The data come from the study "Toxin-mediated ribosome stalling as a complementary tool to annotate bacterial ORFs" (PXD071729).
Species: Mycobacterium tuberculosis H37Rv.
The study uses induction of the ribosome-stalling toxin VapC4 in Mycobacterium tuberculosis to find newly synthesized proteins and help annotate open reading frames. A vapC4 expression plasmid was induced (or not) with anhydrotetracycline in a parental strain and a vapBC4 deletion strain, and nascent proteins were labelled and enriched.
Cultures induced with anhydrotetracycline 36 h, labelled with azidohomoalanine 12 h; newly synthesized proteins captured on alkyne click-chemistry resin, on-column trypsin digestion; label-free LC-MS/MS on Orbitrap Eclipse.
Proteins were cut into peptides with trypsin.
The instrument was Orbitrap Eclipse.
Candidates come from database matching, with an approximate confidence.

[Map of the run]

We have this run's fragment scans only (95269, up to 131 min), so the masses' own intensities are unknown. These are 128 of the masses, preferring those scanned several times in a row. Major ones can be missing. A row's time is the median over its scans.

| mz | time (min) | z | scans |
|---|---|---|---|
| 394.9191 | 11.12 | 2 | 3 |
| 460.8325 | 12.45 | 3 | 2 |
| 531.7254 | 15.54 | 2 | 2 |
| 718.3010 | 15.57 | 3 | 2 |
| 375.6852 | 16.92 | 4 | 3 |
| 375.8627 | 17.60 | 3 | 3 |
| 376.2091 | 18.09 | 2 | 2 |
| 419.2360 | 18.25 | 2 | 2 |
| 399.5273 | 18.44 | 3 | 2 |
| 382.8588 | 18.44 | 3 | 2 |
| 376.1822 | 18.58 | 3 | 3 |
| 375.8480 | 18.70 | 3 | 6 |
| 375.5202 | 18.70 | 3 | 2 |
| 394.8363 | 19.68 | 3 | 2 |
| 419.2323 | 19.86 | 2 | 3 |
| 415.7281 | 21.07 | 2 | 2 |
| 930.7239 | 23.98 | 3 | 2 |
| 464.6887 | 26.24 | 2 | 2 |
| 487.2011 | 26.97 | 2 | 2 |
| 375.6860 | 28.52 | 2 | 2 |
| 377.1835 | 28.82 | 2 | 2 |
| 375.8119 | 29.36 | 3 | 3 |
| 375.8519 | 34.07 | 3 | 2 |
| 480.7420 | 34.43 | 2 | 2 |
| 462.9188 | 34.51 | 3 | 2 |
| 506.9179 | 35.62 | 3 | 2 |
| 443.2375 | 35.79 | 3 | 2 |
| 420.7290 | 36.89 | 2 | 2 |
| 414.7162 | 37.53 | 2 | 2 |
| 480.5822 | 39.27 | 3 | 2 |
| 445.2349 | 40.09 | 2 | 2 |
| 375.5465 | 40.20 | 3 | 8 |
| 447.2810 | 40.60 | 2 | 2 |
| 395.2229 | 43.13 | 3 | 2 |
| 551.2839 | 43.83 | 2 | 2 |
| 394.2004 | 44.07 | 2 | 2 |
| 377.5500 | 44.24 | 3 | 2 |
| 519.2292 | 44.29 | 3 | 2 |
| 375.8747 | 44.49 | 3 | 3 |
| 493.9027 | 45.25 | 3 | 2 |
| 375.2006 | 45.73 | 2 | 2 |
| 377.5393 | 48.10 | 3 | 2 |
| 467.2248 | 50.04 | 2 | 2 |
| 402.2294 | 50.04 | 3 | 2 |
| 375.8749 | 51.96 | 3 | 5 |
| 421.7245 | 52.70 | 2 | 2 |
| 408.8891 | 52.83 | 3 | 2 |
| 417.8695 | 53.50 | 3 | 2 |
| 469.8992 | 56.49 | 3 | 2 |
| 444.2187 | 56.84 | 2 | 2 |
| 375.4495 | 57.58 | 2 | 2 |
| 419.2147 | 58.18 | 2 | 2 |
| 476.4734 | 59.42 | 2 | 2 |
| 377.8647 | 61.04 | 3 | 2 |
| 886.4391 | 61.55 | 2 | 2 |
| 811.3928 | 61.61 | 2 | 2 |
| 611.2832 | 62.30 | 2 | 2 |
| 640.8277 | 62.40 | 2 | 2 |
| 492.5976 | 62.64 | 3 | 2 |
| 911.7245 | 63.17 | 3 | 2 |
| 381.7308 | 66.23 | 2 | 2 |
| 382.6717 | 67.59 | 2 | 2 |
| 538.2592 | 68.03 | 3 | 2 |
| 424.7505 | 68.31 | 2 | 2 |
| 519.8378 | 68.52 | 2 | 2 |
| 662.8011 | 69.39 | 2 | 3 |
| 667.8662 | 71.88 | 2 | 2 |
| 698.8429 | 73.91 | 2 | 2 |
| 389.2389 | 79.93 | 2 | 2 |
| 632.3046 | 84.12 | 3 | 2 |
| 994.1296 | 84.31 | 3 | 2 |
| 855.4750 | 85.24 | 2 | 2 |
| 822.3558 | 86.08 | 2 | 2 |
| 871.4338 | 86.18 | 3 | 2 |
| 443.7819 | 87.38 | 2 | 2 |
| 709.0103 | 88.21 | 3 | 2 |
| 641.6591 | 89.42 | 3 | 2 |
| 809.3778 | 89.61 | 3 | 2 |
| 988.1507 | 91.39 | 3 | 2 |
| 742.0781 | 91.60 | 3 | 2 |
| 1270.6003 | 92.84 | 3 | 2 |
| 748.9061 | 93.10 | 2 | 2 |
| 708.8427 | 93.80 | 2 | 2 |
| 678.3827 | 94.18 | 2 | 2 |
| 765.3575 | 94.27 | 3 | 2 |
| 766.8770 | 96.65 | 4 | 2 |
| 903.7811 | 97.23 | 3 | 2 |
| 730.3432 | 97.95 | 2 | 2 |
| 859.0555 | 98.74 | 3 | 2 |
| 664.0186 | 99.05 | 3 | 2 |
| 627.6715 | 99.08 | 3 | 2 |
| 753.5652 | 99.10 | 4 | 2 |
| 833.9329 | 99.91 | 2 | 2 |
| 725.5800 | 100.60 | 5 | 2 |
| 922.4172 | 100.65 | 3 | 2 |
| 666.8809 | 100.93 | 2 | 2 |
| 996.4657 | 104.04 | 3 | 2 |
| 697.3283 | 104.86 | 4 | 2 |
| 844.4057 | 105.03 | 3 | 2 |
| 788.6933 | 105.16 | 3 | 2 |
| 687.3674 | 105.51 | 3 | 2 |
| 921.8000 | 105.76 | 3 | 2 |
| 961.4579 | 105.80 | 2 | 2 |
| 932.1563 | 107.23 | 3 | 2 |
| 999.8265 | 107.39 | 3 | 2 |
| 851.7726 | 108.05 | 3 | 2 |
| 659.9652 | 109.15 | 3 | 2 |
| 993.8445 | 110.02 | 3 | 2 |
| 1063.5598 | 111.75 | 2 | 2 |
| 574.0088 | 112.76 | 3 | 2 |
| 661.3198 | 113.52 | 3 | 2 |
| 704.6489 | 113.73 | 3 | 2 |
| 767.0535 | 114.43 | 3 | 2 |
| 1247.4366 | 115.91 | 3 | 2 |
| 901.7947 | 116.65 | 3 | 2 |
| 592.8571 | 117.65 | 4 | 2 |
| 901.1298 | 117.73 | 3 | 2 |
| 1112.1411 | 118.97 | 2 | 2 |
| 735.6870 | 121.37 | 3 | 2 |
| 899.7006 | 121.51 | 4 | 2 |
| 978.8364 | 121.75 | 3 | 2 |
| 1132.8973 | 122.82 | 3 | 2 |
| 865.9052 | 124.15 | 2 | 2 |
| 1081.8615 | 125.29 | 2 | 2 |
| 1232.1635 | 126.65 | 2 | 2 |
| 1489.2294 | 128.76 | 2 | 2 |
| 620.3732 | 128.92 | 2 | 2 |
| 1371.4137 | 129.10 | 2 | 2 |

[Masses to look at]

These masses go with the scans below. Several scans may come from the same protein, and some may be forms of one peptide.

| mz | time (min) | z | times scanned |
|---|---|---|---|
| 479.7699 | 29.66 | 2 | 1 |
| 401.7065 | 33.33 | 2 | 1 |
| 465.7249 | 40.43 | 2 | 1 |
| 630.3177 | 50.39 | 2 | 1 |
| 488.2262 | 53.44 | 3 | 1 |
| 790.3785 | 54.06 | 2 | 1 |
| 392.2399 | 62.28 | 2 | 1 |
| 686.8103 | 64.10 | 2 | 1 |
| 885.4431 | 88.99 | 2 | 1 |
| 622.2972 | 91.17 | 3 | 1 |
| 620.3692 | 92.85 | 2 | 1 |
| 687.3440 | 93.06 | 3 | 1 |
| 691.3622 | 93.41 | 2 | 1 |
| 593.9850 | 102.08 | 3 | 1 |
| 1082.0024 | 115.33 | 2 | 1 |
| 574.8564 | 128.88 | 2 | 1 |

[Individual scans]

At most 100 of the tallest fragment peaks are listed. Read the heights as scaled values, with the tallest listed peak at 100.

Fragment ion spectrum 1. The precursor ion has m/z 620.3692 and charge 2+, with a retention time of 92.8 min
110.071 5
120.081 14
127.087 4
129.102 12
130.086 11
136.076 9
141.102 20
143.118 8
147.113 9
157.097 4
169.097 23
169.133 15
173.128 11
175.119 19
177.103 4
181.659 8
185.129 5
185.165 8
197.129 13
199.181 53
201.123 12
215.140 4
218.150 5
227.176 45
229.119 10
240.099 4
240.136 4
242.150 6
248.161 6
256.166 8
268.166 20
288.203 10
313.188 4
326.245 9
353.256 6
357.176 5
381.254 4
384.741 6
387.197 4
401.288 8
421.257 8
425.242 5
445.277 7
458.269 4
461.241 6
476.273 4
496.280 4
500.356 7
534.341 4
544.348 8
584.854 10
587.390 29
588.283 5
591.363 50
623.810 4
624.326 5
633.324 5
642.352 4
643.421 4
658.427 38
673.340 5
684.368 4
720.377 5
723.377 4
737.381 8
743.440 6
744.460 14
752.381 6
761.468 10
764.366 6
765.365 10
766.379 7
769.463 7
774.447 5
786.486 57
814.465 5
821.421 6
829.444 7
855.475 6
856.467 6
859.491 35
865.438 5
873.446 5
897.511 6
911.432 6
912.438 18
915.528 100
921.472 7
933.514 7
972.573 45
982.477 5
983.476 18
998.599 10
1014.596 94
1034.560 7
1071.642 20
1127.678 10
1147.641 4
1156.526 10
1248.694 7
ID: APVIDTVVNLAK
Posterior probability: 0.99
Source protein: Glycine--tRNA ligase (glyQS, P9WFV7)
Identified fragments: 147.11: y1+, 218.15: y2+, 445.28: y4+, 544.35: y5+, 643.42: y6+, 744.46: y7+, 859.49: y8+, 972.57: y9+, 1071.64: y10+, 584.85: y11++, 169.10: b2+, 268.17: b3+, 381.25: b4+, 496.28: b5+, 129.10: y1-H2O+, 130.09: y1-NH3+, 201.12: y2-NH3+, 141.10: a2+, 353.26: a4+, 313.19: internal VVN, 425.24: internal PVID

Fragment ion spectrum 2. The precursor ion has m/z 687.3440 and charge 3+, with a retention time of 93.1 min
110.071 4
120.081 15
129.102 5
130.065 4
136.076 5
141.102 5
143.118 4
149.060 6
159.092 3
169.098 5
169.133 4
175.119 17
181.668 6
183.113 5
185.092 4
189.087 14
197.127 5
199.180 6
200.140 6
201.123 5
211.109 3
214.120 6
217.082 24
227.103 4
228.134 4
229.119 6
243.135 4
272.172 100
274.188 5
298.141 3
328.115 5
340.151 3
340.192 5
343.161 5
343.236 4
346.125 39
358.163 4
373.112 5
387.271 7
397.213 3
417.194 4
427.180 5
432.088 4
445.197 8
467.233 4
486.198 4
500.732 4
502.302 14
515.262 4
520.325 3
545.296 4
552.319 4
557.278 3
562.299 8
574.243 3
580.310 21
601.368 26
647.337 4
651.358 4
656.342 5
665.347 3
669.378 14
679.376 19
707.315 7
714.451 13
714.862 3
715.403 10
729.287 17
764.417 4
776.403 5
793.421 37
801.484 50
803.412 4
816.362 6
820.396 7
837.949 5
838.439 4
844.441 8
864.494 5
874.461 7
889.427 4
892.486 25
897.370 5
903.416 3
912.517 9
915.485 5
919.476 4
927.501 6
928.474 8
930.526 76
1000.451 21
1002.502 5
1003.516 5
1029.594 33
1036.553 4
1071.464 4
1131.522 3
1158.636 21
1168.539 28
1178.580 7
ID: HLDTIVNVPAPSWDAGDPR
Posterior probability: 0.99
Source protein: Oxidoreductase (rutA_3, A0A655I1I2)
Identified fragments: 175.12: y1+, 272.17: y2+, 515.26: y5+, 816.36: y7+, 1000.45: y9+, 500.73: y9++, 1168.54: y11+, 467.23: b4+, 580.31: b5+, 679.38: b6+, 340.19: b6++, 793.42: b7+, 397.21: b7++, 892.49: b8+, 562.30: b5-H2O+, 776.40: b7-NH3+, 552.32: a5+, 864.49: a8+, 486.20: internal PSWD, 110.07: H immonium, 159.09: W immonium
Likely interfering peptide: SEEVESIVDIVR (2+, m/z 687.86): 217.08: b2+, 274.19: y2+, 346.13: b3+, 387.27: y3+, 445.20: b4+, 502.30: y4+, 601.37: y5+, 714.45: y6+, 801.48: y7+, 930.53: y8+, 1029.59: y9+, 1158.64: y10+

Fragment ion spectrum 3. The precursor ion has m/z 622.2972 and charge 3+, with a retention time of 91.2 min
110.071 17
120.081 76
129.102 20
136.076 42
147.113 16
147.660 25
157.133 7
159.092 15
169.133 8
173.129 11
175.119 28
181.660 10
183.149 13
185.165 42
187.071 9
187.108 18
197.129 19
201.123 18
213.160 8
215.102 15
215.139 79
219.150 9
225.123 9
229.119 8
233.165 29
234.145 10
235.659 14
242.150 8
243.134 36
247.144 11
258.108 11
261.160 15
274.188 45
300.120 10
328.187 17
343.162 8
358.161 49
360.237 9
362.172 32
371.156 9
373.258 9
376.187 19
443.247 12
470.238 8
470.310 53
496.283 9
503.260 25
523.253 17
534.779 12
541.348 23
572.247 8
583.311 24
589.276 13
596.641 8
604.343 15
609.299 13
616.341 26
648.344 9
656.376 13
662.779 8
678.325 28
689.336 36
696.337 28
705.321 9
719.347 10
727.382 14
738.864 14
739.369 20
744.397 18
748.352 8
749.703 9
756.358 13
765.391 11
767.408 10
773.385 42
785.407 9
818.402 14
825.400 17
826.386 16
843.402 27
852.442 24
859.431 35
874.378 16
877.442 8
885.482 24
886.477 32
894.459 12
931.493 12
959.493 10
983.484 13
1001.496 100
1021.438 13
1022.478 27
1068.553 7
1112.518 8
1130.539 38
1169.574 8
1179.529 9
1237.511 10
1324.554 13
ID: HSGVDLSFYDQINDVR
Posterior probability: 0.99
Source protein: Glycine--tRNA ligase (glyQS, P9WFV7)
Identified fragments: 175.12: y1+, 274.19: y2+, 503.26: y4+, 616.34: y5+, 744.40: y6+, 859.43: y7+, 1022.48: y8+, 1169.57: y9+, 609.30: b6+, 696.34: b7+, 843.40: b8+, 727.38: y6-NH3+, 678.33: b7-H2O+, 825.40: b8-H2O+, 343.16: internal IND, 110.07: H immonium, 120.08: F immonium, 136.08: Y immonium
Likely interfering peptide: VLDVISSEFSMDAHADK (3+, m/z 621.97): 147.11: y1+, 213.16: b2+, 328.19: b3+, 470.24: y4+, 874.38: y8+, 1021.44: y9+, 1237.51: y11+, 1324.55: y12+

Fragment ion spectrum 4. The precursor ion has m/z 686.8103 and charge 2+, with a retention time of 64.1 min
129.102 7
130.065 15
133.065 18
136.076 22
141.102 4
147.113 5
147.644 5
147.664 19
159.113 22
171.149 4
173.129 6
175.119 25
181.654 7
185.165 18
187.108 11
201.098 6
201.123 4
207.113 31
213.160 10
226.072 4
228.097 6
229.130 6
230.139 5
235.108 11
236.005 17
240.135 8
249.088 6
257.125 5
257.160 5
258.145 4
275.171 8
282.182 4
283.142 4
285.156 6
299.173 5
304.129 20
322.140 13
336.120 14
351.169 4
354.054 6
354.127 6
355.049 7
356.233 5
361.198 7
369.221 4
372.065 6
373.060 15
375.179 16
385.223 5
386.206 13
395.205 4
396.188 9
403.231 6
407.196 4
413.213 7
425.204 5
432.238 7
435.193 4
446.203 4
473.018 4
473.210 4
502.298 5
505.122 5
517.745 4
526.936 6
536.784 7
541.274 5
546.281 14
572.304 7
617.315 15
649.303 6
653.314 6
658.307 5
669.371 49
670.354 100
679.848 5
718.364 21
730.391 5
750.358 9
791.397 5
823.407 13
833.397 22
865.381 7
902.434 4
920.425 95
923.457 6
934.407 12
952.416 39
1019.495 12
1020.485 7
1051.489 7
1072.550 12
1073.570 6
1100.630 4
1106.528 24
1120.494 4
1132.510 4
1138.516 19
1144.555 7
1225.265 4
ID: no peptide assigned

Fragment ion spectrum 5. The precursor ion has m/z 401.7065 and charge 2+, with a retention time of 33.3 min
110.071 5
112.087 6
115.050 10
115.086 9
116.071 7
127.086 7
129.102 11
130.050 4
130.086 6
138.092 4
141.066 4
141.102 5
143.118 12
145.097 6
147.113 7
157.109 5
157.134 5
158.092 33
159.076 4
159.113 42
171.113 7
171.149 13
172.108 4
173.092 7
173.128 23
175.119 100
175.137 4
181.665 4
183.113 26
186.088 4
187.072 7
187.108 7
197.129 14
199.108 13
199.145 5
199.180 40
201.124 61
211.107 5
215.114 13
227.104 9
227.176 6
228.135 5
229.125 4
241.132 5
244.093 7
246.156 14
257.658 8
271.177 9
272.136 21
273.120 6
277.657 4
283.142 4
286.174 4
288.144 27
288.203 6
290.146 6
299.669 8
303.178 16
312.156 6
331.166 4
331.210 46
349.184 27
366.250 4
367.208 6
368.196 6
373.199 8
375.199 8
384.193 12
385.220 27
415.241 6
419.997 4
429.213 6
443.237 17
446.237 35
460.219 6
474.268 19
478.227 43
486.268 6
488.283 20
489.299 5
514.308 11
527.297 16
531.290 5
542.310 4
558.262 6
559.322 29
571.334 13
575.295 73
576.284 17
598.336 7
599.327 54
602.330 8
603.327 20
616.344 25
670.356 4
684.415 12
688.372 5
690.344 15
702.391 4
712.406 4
ID: GGELDGVR
Posterior probability: 0.98
Source protein: Probable lipase LipE (lipE, P72041)
Identified fragments: 175.12: y1+, 331.21: y3+, 446.24: y4+, 559.32: y5+, 688.37: y6+, 373.20: y7++, 115.05: b2+, 244.09: b3+, 157.11: y1-H2O+, 158.09: y1-NH3+, 429.21: y4-NH3+, 670.36: y6-H2O+, 112.09: R-NH3 immonium

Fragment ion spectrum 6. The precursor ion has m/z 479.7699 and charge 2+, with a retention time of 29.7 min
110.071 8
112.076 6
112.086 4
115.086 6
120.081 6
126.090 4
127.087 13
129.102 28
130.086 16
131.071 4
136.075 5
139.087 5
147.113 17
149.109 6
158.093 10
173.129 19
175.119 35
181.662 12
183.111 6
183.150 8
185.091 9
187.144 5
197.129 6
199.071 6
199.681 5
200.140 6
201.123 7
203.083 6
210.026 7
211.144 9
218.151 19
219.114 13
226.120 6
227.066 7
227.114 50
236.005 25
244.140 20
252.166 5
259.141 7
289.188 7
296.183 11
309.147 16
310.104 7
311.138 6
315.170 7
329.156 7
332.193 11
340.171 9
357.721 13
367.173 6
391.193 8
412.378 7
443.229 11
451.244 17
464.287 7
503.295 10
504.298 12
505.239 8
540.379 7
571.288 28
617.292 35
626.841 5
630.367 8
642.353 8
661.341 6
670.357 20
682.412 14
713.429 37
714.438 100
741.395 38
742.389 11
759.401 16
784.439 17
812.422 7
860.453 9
ID: RGDLEVAAK
Posterior probability: 0.99
Source protein: Oxidoreductase (rutA_3, A0A655I1I2)
Identified fragments: 147.11: y1+, 218.15: y2+, 289.19: y3+, 329.16: b3+, 571.29: b5+, 670.36: b6+, 741.40: b7+, 812.42: b8+, 129.10: y1-H2O+, 130.09: y1-NH3+, 200.14: y2-H2O+, 201.12: y2-NH3+, 784.44: a8+, 112.09: R-NH3 immonium

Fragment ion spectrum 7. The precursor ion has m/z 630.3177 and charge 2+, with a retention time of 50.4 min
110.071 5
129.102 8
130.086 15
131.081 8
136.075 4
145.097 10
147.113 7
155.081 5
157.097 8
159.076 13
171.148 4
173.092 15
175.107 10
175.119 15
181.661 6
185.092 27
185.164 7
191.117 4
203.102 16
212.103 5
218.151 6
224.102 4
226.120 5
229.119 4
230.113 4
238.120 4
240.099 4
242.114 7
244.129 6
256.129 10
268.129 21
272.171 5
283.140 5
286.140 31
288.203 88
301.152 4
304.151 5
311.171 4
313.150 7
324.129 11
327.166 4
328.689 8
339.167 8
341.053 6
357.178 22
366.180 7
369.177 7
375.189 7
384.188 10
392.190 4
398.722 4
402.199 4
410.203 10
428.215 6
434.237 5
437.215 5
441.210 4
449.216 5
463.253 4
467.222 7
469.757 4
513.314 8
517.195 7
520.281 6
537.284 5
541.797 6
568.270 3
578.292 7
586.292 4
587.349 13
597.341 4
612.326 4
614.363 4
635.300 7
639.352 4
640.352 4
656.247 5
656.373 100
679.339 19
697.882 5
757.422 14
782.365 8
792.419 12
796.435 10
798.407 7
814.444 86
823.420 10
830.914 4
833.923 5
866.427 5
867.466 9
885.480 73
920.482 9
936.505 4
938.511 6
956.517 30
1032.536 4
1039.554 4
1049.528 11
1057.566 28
ID: ADHLIEAYEAK
Posterior probability: 0.90
Source protein: Glycine--tRNA ligase (glyQS, P9WFV7)
Identified fragments: 147.11: y1+, 218.15: y2+, 823.42: y7+, 936.51: y8+, 537.28: y9++, 324.13: b3+, 437.22: b4+, 679.34: b6+, 129.10: y1-H2O+, 130.09: y1-NH3+, 159.08: a2+, 110.07: H immonium, 136.08: Y immonium
Likely interfering peptide: TTTAAGTPGVDLR (2+, m/z 630.33): 175.12: y1+, 203.10: b2+, 288.20: y2+, 304.15: b3+, 375.19: b4+, 656.37: y6+, 757.42: y7+, 814.44: y8+, 885.48: y9+, 956.52: y10+, 1057.57: y11+

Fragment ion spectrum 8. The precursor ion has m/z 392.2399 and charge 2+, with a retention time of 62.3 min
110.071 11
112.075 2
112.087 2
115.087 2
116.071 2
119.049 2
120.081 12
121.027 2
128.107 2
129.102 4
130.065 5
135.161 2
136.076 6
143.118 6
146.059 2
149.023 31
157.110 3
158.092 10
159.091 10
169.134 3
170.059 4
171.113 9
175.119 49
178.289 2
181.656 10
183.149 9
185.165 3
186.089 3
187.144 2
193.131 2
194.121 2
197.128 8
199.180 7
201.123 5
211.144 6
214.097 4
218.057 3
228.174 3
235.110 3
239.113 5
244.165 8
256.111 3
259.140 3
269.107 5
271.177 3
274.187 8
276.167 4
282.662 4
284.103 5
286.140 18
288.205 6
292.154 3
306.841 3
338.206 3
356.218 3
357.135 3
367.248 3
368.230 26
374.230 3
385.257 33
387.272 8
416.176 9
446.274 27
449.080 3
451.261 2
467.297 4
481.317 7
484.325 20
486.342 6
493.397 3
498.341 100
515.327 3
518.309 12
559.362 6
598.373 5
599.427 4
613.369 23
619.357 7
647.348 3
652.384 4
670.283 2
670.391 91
ID: IGDLPIR
Posterior probability: 0.99
Source protein: Conserved protein (Rv2135c, O06240)
Identified fragments: 175.12: y1+, 288.21: y2+, 385.26: y3+, 498.34: y4+, 613.37: y5+, 670.39: y6+, 171.11: b2+, 286.14: b3+, 157.11: y1-H2O+, 158.09: y1-NH3+, 271.18: y2-NH3+, 367.25: y3-H2O+, 368.23: y3-NH3+, 481.32: y4-NH3+, 652.38: y6-H2O+, 143.12: a2+, 183.15: internal LP-CO, 211.14: internal LP, 112.09: R-NH3 immonium

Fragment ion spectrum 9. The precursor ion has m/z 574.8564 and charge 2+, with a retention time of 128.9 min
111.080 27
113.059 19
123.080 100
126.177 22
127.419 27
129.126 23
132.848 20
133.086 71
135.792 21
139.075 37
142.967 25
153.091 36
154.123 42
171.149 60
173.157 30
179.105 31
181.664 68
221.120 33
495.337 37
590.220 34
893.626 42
ID: unassigned

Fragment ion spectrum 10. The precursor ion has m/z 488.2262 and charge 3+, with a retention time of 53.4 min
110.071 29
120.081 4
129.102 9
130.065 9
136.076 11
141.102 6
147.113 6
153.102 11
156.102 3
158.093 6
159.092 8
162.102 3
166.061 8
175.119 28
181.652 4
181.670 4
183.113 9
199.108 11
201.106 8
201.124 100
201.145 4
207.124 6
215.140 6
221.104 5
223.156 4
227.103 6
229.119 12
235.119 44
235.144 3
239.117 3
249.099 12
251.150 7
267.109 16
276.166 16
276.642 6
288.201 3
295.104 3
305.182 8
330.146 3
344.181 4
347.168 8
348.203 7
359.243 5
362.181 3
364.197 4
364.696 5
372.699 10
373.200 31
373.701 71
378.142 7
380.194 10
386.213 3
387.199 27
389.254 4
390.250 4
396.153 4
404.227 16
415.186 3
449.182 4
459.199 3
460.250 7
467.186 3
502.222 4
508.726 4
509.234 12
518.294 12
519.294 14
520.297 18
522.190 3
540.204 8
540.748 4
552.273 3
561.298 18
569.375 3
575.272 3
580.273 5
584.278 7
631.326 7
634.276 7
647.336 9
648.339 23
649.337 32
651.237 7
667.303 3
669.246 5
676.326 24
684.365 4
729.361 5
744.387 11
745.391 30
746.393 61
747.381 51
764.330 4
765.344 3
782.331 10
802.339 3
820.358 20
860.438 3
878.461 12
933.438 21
ID: not identified
Part of the spectrum fits: LEHEASDPHLWDDQTR (4+, m/z 487.97): 175.12: y1+, 276.17: y2+, 380.19: b3+, 404.23: y3+, 509.23: b4+, 580.27: b5+, 634.28: y5+, 667.30: b6+, 782.33: b7+, 820.36: y6+, 933.44: y7+

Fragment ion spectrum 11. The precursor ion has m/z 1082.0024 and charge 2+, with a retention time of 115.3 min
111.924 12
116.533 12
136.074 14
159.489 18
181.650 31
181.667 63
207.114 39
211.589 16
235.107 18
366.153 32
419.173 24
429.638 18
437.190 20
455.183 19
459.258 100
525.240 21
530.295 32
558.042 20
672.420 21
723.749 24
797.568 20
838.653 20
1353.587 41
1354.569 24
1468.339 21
ID: SFMAFLIDAYTEDEAPNTK
Posterior probability: 0.90
Source protein: Glycine--tRNA ligase (glyQS, P9WFV7)
Identified fragments: 459.26: y4+, 530.30: y5+, 1353.59: y12+, 235.11: b2+, 366.15: b3+, 437.19: b4+, 419.17: b4-H2O+, 207.11: a2+, 136.07: Y immonium

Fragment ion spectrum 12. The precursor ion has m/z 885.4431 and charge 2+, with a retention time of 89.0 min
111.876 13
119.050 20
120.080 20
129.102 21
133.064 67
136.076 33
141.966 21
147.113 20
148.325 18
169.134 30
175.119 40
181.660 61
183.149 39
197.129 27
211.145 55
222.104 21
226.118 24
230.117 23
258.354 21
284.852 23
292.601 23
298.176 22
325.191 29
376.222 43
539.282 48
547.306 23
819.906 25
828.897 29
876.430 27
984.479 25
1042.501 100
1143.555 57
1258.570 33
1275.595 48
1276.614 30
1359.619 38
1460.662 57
ID: IPVTTDTPFC[Carbamidomethyl]VYSAAK
Posterior probability: 0.99
Source protein: Probable lipase LipE (lipE, P72041)
Identified fragments: 147.11: y1+, 376.22: y4+, 539.28: y5+, 1042.50: y9+, 1143.56: y10+, 1258.57: y11+, 1359.62: y12+, 1460.66: y13+, 828.90: y15++, 211.15: b2+, 129.10: y1-H2O+, 819.91: y15-H2O++, 183.15: a2+, 876.43: prec-H2O++, 169.13: internal PV-CO, 197.13: internal PV, 298.18: internal PVT, 120.08: F immonium, 136.08: Y immonium

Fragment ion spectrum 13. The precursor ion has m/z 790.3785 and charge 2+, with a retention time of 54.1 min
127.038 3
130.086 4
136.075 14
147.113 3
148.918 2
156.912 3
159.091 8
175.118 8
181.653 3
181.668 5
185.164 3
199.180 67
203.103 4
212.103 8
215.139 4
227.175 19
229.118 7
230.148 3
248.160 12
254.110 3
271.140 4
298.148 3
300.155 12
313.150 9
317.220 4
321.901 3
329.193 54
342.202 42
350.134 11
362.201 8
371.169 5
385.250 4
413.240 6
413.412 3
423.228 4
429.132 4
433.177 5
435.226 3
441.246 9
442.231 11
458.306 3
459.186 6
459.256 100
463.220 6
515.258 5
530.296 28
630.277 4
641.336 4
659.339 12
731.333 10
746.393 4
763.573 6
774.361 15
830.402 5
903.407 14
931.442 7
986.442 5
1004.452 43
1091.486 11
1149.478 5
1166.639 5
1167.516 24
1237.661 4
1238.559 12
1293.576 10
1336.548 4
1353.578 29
Relative to scan 11, the neutral mass is about 583.25 Da lighter. The peaks in common include that scan's y4+, y5+ and y12+.
ID: LIDAYTEDEAPNTK
Posterior probability: 0.99
Source protein: Glycine--tRNA ligase (glyQS, P9WFV7)
Identified fragments: 147.11: y1+, 248.16: y2+, 362.20: y3+, 459.26: y4+, 530.30: y5+, 659.34: y6+, 774.36: y7+, 903.41: y8+, 1004.45: y9+, 1167.52: y10+, 1238.56: y11+, 1353.58: y12+, 227.18: b2+, 342.20: b3+, 413.24: b4+, 130.09: y1-NH3+, 230.15: y2-H2O+, 441.25: y4-H2O+, 442.23: y4-NH3+, 986.44: y9-H2O+, 1336.55: y12-NH3+, 199.18: a2+, 212.10: internal PN, 229.12: internal ID, 300.16: internal IDA, 313.15: internal PNT, 350.13: internal DAY, 463.22: internal IDAY, 136.08: Y immonium

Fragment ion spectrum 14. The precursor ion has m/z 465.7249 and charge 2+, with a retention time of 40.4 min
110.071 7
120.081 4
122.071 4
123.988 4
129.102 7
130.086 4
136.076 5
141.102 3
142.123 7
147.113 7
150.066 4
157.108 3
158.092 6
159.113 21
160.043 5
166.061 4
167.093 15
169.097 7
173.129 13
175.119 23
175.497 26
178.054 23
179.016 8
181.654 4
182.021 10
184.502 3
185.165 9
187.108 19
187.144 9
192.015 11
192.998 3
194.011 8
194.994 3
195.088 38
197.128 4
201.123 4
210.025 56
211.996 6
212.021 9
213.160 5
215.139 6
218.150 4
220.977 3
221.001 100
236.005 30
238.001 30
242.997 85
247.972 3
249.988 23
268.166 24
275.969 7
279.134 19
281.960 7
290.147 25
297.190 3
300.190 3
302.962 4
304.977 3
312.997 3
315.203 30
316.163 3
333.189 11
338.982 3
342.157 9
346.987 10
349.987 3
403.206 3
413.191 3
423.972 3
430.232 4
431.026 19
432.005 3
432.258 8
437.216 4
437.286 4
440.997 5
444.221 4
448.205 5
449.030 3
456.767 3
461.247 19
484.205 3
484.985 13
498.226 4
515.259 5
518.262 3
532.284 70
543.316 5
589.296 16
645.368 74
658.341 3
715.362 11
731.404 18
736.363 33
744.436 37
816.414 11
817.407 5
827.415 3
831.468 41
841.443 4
ID: GHFALDDR
Posterior probability: 0.90
Source protein: Probable lipase LipE (lipE, P72041)
Identified fragments: 175.12: y1+, 290.15: y2+, 518.26: y4+, 589.30: y5+, 736.36: y6+, 437.22: y7++, 195.09: b2+, 342.16: b3+, 413.19: b4+, 157.11: y1-H2O+, 158.09: y1-NH3+, 167.09: a2+, 110.07: H immonium, 120.08: F immonium
Likely interfering peptide: LTGDIDPAK (2+, m/z 465.25): 147.11: y1+, 215.14: b2+, 218.15: y2+, 315.20: y3+, 430.23: y4+, 543.32: y5+, 658.34: y6+, 715.36: y7+, 816.41: y8+

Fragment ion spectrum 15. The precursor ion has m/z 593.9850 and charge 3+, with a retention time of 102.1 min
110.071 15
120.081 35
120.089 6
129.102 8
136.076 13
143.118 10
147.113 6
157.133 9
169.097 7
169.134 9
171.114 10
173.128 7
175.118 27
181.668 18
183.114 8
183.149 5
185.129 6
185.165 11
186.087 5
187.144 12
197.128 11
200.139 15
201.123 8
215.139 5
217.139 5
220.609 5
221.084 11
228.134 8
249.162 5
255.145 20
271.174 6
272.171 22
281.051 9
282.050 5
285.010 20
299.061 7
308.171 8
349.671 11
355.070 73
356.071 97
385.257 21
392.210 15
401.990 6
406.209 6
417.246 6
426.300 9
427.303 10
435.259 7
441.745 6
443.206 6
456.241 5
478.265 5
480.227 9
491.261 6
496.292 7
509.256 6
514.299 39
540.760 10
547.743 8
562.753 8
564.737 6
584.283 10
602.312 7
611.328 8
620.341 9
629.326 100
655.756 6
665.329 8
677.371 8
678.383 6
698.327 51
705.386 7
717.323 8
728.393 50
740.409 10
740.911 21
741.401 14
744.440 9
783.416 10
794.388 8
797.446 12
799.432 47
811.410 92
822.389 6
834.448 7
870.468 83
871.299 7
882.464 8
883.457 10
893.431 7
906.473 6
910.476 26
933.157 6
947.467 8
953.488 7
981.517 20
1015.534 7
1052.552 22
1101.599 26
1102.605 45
ID: FADHLNIVAAVDELPR
Posterior probability: 0.99
Source protein: Oxidoreductase (rutA_3, A0A655I1I2)
Identified fragments: 175.12: y1+, 272.17: y2+, 385.26: y3+, 514.30: y4+, 629.33: y5+, 728.39: y6+, 799.43: y7+, 870.47: y8+, 584.28: b5+, 698.33: b6+, 349.67: b6++, 811.41: b7+, 406.21: b7++, 910.48: b8+, 981.52: b9+, 491.26: b9++, 1052.55: b10+, 255.15: y2-NH3+, 496.29: y4-H2O+, 794.39: b7-NH3+, 783.42: a7+, 143.12: internal VA-CO, 171.11: internal VA, 200.14: internal LN-CO, 228.13: internal LN, 110.07: H immonium, 120.08: F immonium

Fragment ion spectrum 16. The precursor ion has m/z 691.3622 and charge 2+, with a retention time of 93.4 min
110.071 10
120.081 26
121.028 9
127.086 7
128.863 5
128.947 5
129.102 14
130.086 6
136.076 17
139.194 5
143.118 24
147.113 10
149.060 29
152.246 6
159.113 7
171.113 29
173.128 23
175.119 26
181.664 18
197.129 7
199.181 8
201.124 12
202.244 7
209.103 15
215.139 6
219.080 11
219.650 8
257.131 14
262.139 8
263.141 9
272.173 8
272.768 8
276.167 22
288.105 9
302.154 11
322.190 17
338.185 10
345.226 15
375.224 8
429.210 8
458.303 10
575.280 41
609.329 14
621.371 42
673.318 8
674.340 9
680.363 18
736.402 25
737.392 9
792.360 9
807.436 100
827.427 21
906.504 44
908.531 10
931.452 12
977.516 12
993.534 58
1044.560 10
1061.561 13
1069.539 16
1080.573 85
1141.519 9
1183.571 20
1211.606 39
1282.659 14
ID: VAMSSVADYLAVR
Posterior probability: 0.99
Source protein: Glycine--tRNA ligase (glyQS, P9WFV7)
Identified fragments: 175.12: y1+, 345.23: y3+, 458.30: y4+, 621.37: y5+, 736.40: y6+, 807.44: y7+, 906.50: y8+, 993.53: y9+, 1080.57: y10+, 1211.61: y11+, 1282.66: y12+, 171.11: b2+, 302.15: b3+, 575.28: b6+, 143.12: a2+, 219.08: internal MS, 136.08: Y immonium
Likely interfering peptide: SLNNQFASFIDK (2+, m/z 692.35): 147.11: y1+, 201.12: b2+, 262.14: y2+, 375.22: y3+, 429.21: b4+, 680.36: y6+, 827.43: y7+, 1183.57: y10+

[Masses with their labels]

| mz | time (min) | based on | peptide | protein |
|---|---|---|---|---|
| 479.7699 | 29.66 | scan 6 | RGDLEVAAK | Oxidoreductase (A0A655I1I2) |
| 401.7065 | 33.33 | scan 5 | GGELDGVR | lipE |
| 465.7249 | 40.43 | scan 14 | GHFALDDR | lipE |
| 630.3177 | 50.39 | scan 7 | ADHLIEAYEAK | glyQS |
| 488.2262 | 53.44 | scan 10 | unknown | - |
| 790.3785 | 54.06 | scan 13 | LIDAYTEDEAPNTK | glyQS |
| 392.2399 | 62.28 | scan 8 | IGDLPIR | Conserved protein (O06240) |
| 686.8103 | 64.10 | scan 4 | unknown | - |
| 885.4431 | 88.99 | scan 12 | IPVTTDTPFC[Carbamidomethyl]VYSAAK | lipE |
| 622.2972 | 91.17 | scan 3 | HSGVDLSFYDQINDVR | glyQS |
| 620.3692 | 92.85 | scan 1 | APVIDTVVNLAK | glyQS |
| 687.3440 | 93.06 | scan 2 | HLDTIVNVPAPSWDAGDPR | Oxidoreductase (A0A655I1I2) |
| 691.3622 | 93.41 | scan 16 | VAMSSVADYLAVR | glyQS |
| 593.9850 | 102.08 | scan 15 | FADHLNIVAAVDELPR | Oxidoreductase (A0A655I1I2) |
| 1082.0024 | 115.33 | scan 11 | SFMAFLIDAYTEDEAPNTK | glyQS |
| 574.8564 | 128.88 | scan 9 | unknown | - |

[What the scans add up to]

- Scans 1, 3, 7, 11, 13 and 16: 6 peptides of Glycine--tRNA ligase (glyQS, P9WFV7). These scans cover residues 6-17, 103-113, 302-317, 332-350 and 447-459 of its 463 residues.
- Scans 2, 6 and 15: 3 peptides of Oxidoreductase (rutA_3, A0A655I1I2). These scans cover residues 34-42, 69-87 and 428-443 of its 540 residues.
- Scans 5, 12 and 14: 3 peptides of Probable lipase LipE (lipE, P72041). These scans cover residues 85-100, 114-121 and 302-309 of its 415 residues.